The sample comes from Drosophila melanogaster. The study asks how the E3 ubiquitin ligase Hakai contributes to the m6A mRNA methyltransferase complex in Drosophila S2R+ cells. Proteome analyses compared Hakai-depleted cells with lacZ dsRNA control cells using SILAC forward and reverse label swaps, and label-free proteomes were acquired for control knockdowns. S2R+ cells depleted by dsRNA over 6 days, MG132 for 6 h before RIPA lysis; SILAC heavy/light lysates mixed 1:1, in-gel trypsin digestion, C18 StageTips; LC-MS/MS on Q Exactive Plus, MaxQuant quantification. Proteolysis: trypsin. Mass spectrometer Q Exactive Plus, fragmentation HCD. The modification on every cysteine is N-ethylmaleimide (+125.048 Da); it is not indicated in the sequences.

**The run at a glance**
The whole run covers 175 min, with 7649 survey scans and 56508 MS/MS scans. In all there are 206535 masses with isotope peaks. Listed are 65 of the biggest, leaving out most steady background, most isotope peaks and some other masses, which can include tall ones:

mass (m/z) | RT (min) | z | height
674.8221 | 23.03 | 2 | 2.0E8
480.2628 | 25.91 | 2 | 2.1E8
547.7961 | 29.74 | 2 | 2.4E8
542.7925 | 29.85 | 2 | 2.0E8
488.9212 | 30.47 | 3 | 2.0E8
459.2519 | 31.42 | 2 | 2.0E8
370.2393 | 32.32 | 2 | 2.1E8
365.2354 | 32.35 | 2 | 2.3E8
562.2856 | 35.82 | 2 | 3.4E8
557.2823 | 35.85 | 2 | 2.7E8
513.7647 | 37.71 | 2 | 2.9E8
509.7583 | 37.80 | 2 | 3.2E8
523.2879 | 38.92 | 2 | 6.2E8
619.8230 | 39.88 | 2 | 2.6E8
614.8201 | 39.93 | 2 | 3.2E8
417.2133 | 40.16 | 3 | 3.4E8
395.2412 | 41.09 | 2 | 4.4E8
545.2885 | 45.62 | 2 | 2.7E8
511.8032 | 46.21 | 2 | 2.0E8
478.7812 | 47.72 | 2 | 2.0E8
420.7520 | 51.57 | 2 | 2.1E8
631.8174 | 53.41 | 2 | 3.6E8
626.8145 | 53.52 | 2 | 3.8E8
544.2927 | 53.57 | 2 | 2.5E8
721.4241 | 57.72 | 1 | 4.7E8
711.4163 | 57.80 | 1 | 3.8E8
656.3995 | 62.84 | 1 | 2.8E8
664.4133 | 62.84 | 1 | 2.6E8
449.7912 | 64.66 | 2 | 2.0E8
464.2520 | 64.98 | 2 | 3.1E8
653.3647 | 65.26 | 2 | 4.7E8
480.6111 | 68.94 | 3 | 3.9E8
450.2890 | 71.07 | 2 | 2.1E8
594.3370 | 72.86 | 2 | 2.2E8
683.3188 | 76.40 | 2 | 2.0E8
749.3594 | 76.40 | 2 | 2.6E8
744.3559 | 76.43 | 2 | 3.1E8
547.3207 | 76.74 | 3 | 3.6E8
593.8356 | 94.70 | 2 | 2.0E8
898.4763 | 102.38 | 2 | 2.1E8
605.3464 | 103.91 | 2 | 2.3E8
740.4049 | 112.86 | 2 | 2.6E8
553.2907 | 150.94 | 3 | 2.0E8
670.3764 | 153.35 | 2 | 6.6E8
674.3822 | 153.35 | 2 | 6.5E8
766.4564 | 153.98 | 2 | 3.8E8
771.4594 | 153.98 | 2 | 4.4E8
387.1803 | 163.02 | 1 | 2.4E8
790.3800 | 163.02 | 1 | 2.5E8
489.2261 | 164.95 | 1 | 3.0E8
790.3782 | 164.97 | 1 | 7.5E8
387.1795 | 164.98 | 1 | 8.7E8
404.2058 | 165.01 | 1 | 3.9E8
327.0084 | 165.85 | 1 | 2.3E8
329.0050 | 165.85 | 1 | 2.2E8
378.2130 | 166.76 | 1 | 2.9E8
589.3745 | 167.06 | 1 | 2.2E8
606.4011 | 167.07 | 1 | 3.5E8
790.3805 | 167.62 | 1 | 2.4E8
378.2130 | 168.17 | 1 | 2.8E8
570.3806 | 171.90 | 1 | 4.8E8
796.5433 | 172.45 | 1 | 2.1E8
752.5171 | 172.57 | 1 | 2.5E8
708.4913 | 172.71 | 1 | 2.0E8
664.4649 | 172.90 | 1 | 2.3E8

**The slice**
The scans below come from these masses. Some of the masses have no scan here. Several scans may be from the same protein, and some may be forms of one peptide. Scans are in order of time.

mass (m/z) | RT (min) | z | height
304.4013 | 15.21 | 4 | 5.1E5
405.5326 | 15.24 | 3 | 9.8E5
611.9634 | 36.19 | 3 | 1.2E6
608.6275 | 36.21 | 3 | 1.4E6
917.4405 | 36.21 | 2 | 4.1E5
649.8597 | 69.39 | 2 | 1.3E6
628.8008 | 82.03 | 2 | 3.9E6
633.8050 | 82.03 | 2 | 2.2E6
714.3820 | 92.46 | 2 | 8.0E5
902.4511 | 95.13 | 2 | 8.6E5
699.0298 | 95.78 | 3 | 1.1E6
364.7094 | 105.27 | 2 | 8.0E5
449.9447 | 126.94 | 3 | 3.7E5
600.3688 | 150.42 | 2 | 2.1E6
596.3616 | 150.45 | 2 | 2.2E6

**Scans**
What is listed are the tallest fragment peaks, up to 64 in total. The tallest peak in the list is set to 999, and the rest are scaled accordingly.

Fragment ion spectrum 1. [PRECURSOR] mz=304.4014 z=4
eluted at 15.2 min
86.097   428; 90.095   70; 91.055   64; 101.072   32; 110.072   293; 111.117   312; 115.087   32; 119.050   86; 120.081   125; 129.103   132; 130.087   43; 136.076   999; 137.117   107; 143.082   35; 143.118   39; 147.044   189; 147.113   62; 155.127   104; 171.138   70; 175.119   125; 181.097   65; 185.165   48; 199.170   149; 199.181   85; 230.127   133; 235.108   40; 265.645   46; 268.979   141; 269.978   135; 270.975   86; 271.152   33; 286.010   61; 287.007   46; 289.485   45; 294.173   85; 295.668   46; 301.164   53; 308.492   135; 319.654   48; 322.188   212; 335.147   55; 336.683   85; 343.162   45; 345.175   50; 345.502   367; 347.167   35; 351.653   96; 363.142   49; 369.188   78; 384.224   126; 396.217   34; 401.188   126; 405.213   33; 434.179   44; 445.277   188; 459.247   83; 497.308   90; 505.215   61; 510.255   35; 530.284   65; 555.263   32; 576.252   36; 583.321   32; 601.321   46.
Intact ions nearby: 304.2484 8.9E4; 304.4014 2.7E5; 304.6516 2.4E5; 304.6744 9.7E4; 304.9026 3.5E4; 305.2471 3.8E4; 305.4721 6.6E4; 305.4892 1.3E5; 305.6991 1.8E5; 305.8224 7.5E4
ID: YQGGHAAAHFR (confidence 0.99)
From: BRCA1-associated protein (Dmel\CG5555, A0A0B4KHR2)
Assigned peaks: y1 +R (175.119); y2 +F (322.188); y3 +H (459.247); y3^2 (230.127); y4 +A (530.284); y4^2 (265.645); y5 +A (601.321); y5^2 (301.164); y6^2 +A (336.683); y7^2 +H (405.213); y8^3 +G (289.485); y9^3 +G (308.492); imm Q (101.072); imm H (110.072); imm F (120.081); imm Y (136.076)

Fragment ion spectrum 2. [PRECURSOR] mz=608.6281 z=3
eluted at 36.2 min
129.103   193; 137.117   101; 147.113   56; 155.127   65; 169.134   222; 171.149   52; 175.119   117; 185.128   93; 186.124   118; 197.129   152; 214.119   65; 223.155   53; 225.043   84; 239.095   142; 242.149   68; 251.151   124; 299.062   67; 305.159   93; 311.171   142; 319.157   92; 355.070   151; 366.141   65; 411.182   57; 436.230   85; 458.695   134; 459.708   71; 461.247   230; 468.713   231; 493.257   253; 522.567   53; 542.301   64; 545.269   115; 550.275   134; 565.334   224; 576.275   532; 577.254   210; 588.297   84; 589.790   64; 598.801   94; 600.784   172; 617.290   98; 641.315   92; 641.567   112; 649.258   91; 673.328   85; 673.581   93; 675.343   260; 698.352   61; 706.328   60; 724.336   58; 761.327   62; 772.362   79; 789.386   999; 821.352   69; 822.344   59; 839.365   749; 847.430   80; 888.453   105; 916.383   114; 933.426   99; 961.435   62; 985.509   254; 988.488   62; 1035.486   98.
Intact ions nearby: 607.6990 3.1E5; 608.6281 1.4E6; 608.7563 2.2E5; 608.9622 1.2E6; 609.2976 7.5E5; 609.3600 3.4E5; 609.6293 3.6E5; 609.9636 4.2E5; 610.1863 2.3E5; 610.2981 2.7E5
ID: HLANNSSDPVNVDSQAR (confidence 0.99)
From: Regulator of G-protein signaling loco (loco, Q9VCX1)
Assigned peaks: y1 +R (175.119); y4 +SQA (461.247); y5 +D (576.275); y6 +V (675.343); y7 +N (789.386); y8 +V (888.453); y9 +P (985.509); y9^2 (493.257); b2 +HL (251.151); b4 +AN (436.230); b5 +N (550.275); b6^2 +S (319.157); b7 +S (724.336); b8 +D (839.365); b9^2 +P (468.713); b10 +V (1035.486); y7-17 (772.362); b7-18 (706.328); b8-18 (821.352); b8-17 (822.344); b8-18^2 (411.182); b9-18^2 (459.708); a2 (223.155); int(PV-28) (169.134); int(LA) (185.128); int(VN-28) (186.124); int(PV) (197.129); int(VN) (214.119); int(PVN) (311.171)

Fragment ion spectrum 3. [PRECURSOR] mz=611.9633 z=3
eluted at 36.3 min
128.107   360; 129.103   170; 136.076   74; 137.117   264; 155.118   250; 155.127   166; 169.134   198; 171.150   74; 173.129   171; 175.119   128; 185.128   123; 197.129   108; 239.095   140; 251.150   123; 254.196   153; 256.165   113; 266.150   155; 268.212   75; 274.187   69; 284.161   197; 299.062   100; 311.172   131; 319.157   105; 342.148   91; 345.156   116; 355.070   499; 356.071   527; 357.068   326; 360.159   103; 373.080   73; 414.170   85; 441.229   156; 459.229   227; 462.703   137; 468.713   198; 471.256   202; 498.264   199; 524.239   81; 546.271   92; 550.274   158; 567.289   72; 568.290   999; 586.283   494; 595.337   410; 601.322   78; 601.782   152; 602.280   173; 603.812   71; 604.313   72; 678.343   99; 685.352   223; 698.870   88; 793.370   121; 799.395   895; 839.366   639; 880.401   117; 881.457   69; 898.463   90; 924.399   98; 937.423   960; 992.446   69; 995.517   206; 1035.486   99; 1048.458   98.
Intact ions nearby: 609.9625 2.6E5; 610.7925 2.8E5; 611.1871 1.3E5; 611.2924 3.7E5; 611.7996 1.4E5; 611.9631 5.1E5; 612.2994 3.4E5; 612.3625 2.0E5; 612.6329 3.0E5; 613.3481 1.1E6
Compared with scan 2, the neutral mass is about 10.01 Da heavier. The peaks in common include that scan's b2, b5, b6^2, b8, b9^2 and b10. Shifted by that mass: that scan's y1 to 185.128, y4 to 471.256, y5 to 586.283, y6 to 685.352, y7 to 799.395.
ID: HLANNSSDPVNVDSQAR(+10.01) (confidence 0.99)
From: Regulator of G-protein signaling loco (loco, Q9VCX1)
Assigned peaks: y1 +R(+10.01) (185.128); y2 +A (256.165); y4 +SQ (471.256); y5 +D (586.283); y6 +V (685.352); y7 +N (799.395); y8 +V (898.463); y9 +P (995.517); y9^2 (498.264); b2 +HL (251.150); b5 +ANN (550.274); b6^2 +S (319.157); b8 +SD (839.366); b9^2 +P (468.713); b10 +V (1035.486); int(PVN) (311.172)

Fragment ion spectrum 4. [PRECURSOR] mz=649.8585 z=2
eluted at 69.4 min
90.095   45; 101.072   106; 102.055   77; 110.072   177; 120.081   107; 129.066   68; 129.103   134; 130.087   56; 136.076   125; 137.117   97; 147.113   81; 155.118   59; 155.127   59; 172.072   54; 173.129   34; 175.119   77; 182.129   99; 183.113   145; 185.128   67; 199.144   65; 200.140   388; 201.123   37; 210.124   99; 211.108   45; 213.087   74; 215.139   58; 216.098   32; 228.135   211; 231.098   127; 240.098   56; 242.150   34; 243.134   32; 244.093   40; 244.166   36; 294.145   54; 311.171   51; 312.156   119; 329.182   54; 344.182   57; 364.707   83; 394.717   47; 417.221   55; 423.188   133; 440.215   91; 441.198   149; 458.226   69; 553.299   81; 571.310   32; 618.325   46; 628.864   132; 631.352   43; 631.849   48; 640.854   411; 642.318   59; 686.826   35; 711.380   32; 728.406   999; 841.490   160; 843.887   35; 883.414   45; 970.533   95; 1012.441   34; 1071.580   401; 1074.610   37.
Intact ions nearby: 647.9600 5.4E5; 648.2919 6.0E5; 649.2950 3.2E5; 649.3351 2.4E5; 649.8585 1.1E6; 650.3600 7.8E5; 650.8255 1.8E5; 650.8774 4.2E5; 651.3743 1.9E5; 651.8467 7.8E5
ID: QVTELPTLNQR (confidence 0.99)
From: Phosphorylated adapter RNA export protein (Phax, Q8SYG4)
Assigned peaks: y1 +R (175.119); y3 +NQ (417.221); y5 +TL (631.352); y6 +P (728.406); y6^2 (364.707); y7 +L (841.490); y8 +E (970.533); y9 +T (1071.580); b2 +QV (228.135); b3 +T (329.182); b4 +E (458.226); b5 +L (571.310); y6-17 (711.380); b2-18 (210.124); b2-17 (211.108); b3-18 (311.171); b3-17 (312.156); b4-18 (440.215); b4-17 (441.198); b5-18 (553.299); a1 (101.072); a2 (200.140); prec-18^2 (640.854); int(VT-28) (173.129); int(VT-18) (183.113); int(VT) (201.123); int(TE-18) (213.087); int(TL) (215.139); int(TE) (231.098); int(EL) (243.134); int(TEL) (344.182); imm E (102.055)

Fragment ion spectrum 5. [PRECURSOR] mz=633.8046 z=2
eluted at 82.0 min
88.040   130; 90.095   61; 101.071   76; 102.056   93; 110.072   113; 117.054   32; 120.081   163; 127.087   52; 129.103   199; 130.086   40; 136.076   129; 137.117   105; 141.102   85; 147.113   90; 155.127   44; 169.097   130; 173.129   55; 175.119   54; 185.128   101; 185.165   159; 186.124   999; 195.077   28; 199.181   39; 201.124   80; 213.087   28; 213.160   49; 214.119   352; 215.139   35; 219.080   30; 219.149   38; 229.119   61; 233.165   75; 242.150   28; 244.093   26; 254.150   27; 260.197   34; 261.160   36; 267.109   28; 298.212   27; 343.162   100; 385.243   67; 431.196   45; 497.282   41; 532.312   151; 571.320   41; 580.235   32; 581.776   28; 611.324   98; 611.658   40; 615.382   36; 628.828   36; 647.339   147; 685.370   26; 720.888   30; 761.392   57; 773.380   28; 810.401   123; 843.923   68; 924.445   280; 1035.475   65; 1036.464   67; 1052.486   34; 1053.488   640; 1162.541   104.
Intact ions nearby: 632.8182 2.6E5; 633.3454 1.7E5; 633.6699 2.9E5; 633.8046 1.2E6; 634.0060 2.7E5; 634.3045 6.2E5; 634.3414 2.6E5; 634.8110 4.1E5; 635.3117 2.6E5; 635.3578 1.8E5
ID: NVENYDFSLR(+10.01) (confidence 0.99)
From: Phosphorylated adapter RNA export protein (Phax, Q8SYG4)
Assigned peaks: y1 +R(+10.01) (185.128); y2 +L (298.212); y3 +S (385.243); y4 +F (532.312); y5 +D (647.339); y6 +Y (810.401); y7 +N (924.445); y8 +E (1053.488); b2 +NV (214.119); b3 +E (343.162); y8-18 (1035.475); y8-17 (1036.464); a2 (186.124); int(SL-28) (173.129); int(SL) (201.124); int(VE) (229.119); int(EN) (244.093); imm D (88.040); imm E (102.056); imm F (120.081); imm Y (136.076)

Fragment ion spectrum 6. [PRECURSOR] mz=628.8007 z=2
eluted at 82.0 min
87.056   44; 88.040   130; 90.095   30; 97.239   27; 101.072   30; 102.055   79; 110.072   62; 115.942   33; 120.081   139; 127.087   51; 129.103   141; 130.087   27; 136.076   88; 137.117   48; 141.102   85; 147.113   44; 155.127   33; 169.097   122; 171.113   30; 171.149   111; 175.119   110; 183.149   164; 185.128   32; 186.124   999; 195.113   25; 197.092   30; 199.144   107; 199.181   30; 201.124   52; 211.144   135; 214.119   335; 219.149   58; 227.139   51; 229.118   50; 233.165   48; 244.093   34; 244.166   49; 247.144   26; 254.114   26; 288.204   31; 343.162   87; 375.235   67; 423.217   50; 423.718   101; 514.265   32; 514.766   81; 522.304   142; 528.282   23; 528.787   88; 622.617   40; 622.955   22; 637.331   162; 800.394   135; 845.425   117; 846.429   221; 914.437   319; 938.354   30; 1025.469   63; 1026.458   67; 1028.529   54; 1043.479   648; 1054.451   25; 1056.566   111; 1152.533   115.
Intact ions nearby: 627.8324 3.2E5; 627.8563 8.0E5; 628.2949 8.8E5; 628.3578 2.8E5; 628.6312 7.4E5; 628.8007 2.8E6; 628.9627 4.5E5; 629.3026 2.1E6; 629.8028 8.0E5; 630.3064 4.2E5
Against scan 5, this peptide measures about 10.01 Da lighter. The peaks in common include that scan's b2 and b3. Moved by the same mass: that scan's y1 to 175.119, y2 to 288.204, y3 to 375.235, y4 to 522.304, y5 to 637.331.
ID: NVENYDFSLR (confidence 0.99)
From: Phosphorylated adapter RNA export protein (Phax, Q8SYG4)
Assigned peaks: y1 +R (175.119); y2 +L (288.204); y3 +S (375.235); y4 +F (522.304); y5 +D (637.331); y6 +Y (800.394); y7 +N (914.437); y8 +E (1043.479); b2 +NV (214.119); b3 +E (343.162); y8-18 (1025.469); y8-17 (1026.458); b2-17 (197.092); a1 (87.056); a2 (186.124); int(SL) (201.124); int(VE) (229.118); int(EN) (244.093); imm D (88.040); imm E (102.055); imm F (120.081); imm Y (136.076)

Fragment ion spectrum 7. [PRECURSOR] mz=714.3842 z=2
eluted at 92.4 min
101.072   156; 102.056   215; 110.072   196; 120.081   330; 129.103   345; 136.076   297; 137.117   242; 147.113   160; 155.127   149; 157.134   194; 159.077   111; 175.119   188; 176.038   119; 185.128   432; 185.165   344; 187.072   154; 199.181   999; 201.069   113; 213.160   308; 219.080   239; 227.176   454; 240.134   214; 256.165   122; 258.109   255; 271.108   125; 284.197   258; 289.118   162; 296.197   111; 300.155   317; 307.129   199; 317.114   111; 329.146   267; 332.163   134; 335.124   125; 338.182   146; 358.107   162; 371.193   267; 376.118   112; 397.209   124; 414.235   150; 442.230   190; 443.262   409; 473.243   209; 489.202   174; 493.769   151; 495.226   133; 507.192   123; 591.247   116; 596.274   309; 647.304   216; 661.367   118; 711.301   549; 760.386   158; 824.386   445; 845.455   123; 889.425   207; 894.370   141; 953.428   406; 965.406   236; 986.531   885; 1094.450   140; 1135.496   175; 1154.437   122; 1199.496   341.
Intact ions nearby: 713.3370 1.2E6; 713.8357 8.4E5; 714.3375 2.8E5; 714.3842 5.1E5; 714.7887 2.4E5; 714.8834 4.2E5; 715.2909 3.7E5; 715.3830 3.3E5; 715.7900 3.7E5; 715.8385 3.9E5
ID: LADAAPDIFAPAQK (confidence 0.99)
From: Regulator of G-protein signaling loco (loco, Q9VCX1)
Assigned peaks: y1 +K (147.113); y4 +PAQ (443.262); y6 +FA (661.367); y9 +PDI (986.531); y9^2 (493.769); b2 +LA (185.128); b3 +D (300.155); b4 +A (371.193); b5 +A (442.230); y1-18 (129.103); a2 (157.134); a5 (414.235); int(AAP) (240.134); int(ADA) (258.109); int(ADAA) (329.146); int(APDI) (397.209); int(PDIF) (473.243); imm Q (101.072); imm F (120.081)

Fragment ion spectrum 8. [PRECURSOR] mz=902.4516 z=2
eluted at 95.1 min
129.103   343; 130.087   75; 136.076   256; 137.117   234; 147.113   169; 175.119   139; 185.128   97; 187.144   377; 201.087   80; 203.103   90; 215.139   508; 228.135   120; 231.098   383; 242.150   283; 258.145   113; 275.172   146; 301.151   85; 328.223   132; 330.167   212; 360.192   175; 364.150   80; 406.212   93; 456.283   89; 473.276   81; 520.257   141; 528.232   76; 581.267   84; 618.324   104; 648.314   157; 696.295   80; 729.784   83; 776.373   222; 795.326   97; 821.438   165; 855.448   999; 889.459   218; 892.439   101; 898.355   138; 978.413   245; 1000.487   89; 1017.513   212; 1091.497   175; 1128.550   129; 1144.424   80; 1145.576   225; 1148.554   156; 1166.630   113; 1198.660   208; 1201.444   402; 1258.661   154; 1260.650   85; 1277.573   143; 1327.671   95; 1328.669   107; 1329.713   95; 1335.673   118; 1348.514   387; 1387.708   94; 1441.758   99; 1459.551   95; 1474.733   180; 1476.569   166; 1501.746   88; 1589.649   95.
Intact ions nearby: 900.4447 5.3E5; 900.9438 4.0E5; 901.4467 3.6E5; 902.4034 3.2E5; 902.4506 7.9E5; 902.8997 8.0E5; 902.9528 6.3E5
ID: TEVSELQQLQQNMQK (confidence 0.99)
From: BRCA1-associated protein (Dmel\CG5555, A0A0B4KHR2)
Assigned peaks: y1 +K (147.113); y2 +Q (275.172); y3 +M (406.212); y4 +N (520.257); y5 +Q (648.314); y6 +Q (776.373); y7 +L (889.459); y8 +Q (1017.513); y9 +Q (1145.576); y10 +L (1258.661); y11 +E (1387.708); y12 +S (1474.733); b2 +TE (231.098); b3 +V (330.167); y1-18 (129.103); y1-17 (130.087); y2-17 (258.145); y8-17 (1000.487); y9-17 (1128.550); b5-18 (528.232); a2 (203.103)

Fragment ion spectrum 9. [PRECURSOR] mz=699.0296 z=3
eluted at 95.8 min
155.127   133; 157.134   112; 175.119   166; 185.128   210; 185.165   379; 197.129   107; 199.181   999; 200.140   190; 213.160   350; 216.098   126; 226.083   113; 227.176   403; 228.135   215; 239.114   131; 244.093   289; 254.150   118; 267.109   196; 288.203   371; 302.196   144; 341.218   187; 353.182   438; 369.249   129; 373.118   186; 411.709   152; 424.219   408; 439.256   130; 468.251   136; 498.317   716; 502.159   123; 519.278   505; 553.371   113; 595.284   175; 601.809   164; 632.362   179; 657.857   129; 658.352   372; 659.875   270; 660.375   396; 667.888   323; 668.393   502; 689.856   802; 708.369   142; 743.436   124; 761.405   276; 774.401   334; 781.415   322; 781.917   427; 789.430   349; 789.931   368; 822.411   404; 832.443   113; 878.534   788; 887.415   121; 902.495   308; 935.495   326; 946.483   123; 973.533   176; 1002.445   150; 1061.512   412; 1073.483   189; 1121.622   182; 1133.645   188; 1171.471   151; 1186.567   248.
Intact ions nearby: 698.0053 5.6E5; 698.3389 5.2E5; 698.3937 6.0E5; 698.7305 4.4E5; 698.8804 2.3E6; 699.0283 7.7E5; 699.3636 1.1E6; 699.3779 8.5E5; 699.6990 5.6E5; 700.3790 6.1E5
ID: THEININLVDNAELPSTSK (confidence 0.99)
From: Phosphorylated adapter RNA export protein (Phax, Q8SYG4)
Assigned peaks: y5 (519.278); y6 +L (632.362); y7 +E (761.405); y8 +A (832.443); y9 +N (946.483); y10 +D (1061.512); b2 +TH (239.114); b5 +EIN (595.284); b6 +I (708.369); b7 +N (822.411); b7^2 (411.709); b8 +L (935.495); b8^2 (468.251)

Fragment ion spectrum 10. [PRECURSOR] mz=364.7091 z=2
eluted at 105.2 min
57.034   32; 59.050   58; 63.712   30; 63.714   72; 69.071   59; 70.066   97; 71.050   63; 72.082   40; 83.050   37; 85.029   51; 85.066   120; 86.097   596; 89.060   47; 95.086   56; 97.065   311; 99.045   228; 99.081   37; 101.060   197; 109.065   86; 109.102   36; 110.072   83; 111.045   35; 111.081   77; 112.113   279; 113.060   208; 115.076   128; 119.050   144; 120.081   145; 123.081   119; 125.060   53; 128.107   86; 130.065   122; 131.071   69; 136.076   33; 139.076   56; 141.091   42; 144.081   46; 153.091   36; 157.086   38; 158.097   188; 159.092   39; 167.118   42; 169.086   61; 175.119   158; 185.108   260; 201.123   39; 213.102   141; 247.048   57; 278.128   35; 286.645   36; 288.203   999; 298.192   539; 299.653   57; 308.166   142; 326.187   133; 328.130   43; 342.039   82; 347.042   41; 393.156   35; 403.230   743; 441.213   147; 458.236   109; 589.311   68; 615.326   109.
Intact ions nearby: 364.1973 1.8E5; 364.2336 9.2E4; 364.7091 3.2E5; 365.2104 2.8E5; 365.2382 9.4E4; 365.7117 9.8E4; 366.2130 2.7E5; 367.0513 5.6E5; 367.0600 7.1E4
ID: not identified

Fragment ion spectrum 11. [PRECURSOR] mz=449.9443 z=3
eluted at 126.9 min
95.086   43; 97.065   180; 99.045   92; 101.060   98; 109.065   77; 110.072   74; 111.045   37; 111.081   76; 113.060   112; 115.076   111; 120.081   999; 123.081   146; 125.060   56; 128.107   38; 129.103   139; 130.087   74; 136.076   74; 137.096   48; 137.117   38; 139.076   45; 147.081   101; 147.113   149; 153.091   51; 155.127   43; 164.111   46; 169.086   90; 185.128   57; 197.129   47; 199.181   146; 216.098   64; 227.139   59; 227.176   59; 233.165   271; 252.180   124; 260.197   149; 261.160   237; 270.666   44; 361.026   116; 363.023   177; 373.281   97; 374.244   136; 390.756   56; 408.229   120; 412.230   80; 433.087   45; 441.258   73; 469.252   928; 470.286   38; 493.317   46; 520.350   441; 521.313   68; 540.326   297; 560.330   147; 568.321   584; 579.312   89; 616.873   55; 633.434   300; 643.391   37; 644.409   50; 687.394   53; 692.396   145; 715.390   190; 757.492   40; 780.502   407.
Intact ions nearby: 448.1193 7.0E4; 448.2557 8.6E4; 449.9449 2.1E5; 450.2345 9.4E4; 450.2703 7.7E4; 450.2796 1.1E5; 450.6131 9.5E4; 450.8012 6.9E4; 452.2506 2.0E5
ID: RTPGGVFLFLIK (confidence 0.99)
From: Phosphorylated adapter RNA export protein (Phax, Q8SYG4)
Assigned peaks: y1 +K (147.113); y2 +I (260.197); y3 +L (373.281); y4 +F (520.350); y5 +L (633.434); y6 +F (780.502); y6^2 (390.756); b4 (412.230); b5 +G (469.252); b6 +V (568.321); b7 +F (715.390); y1-18 (129.103); y1-17 (130.087); a5 (441.258); a6 (540.326); a7 (687.394); int(LI-28) (199.181); int(LI) (227.176); int(FL-28) (233.165); int(FL) (261.160); int(LFL) (374.244); int(FLF) (408.229); int(FLFL) (521.313); imm F (120.081)

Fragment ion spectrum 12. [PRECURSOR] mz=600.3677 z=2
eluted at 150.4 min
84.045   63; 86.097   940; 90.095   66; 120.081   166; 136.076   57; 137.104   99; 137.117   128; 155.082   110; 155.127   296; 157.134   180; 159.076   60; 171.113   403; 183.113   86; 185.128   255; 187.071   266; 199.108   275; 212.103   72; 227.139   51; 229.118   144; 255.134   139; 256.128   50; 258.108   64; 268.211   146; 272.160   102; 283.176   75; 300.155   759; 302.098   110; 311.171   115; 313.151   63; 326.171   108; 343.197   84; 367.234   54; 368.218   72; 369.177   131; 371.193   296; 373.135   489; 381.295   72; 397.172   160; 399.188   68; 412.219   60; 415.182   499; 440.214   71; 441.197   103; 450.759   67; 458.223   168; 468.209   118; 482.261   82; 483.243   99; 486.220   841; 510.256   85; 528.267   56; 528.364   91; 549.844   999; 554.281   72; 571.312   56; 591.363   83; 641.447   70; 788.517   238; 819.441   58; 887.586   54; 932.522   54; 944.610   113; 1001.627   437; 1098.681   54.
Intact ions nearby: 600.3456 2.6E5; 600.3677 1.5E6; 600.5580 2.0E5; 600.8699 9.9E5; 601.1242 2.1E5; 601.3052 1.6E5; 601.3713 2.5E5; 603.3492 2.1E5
ID: TPGGVFLFLIK(+8.01) (confidence 0.99)
From: Phosphorylated adapter RNA export protein (Phax, Q8SYG4)
Assigned peaks: y1 +K(+8.01) (155.127); y2 +I (268.211); y3 +L (381.295); y4 +F (528.364); y5 +L (641.447); y6 +F (788.517); y7 +V (887.586); y8 +G (944.610); y9 +G (1001.627); y10 +P (1098.681); y10^2 (549.844); b2 +TP (199.108); b3 +G (256.128); b4 +G (313.151); b5 +V (412.219); b8 +FLF (819.441); b9 +L (932.522); y1-18 (137.117); a2 (171.113); prec-18^2 (591.363); int(PG) (155.082); int(PGG) (212.103); int(PGGV) (311.171); imm L/I (86.097); imm F (120.081)

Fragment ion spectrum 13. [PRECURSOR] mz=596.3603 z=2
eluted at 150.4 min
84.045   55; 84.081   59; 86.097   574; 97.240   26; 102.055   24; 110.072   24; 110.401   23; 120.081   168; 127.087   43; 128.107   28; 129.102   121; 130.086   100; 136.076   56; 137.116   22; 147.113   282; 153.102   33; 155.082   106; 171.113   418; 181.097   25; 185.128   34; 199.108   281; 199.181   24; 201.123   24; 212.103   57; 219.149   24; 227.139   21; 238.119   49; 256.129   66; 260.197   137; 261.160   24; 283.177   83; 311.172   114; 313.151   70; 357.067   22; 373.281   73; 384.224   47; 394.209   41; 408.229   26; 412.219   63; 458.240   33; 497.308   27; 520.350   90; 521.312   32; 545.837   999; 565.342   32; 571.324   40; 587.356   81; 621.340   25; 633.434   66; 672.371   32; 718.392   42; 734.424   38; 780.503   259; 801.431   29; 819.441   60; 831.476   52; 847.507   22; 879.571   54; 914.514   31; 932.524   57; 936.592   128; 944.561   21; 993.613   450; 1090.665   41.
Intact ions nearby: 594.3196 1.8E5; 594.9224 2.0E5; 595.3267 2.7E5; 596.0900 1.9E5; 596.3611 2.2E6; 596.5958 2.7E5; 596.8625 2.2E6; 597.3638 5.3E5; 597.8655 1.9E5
Compared with scan 12, this peptide measures about 8.01 Da lighter. Recurring here: that scan's b2, b3, b4, b5, b8 and b9. Moved by the same mass: that scan's y1 to 147.113, y2 to 260.197, y3 to 373.281, y4 to 520.350, y5 to 633.434.
ID: TPGGVFLFLIK (confidence 0.99)
From: Phosphorylated adapter RNA export protein (Phax, Q8SYG4)
Assigned peaks: y1 +K (147.113); y2 +I (260.197); y3 +L (373.281); y4 +F (520.350); y5 +L (633.434); y6 +F (780.503); y7 +V (879.571); y8 +G (936.592); y9 +G (993.613); y9^2 (497.308); y10 +P (1090.665); y10^2 (545.837); b2 +TP (199.108); b3 +G (256.129); b4 +G (313.151); b5 +V (412.219); b7 +FL (672.371); b8 +F (819.441); b9 +L (932.524); y1-18 (129.102); y1-17 (130.086); b2-18 (181.097); b3-18 (238.119); b5-18 (394.209); b8-18 (801.431); b9-18 (914.514); a2 (171.113); a5 (384.224); prec-18^2 (587.356); int(PG-28) (127.087); int(PG) (155.082); int(PGG) (212.103); int(FL) (261.160); int(PGGV) (311.172); int(FLF) (408.229); int(PGGVF) (458.240); int(FLFL) (521.312); int(PGGVFL) (571.324); imm K-17 (84.081); imm L/I (86.097); imm F (120.081)

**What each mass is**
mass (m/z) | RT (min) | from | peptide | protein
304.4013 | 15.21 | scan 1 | YQGGHAAAHFR | BRCA1-associated protein (A0A0B4KHR2)
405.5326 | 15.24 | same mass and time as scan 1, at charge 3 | YQGGHAAAHFR | BRCA1-associated protein (A0A0B4KHR2)
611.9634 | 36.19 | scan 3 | HLANNSSDPVNVDSQAR(+10.01) | loco
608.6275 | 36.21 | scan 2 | HLANNSSDPVNVDSQAR | loco
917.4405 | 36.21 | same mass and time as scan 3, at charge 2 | HLANNSSDPVNVDSQAR(+10.01) | loco
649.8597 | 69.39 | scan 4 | QVTELPTLNQR | Phax
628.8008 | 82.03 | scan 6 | NVENYDFSLR | Phax
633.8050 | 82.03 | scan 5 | NVENYDFSLR(+10.01) | Phax
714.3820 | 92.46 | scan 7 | LADAAPDIFAPAQK | loco
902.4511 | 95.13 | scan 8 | TEVSELQQLQQNMQK | BRCA1-associated protein (A0A0B4KHR2)
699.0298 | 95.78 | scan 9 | THEININLVDNAELPSTSK | Phax
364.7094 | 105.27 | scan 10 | unknown | -
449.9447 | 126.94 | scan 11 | RTPGGVFLFLIK | Phax
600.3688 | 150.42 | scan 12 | TPGGVFLFLIK(+8.01) | Phax
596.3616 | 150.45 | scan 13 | TPGGVFLFLIK | Phax

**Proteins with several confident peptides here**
- Scans 1 and 8: 2 peptides of BRCA1-associated protein (Dmel\CG5555, A0A0B4KHR2). These scans cover residues 327-337 and 432-446 of its 558 residues.
- Scans 2, 3 and 7: 2 peptides of Regulator of G-protein signaling loco (loco, Q9VCX1). These scans cover residues 883-899 and 906-919 of its 1541 residues.
- Scans 4, 5, 6, 9, 11, 12 and 13: 5 peptides of Phosphorylated adapter RNA export protein (Phax, Q8SYG4). These scans cover residues 172-181, 322-333, 380-390 and 430-448 of its 479 residues.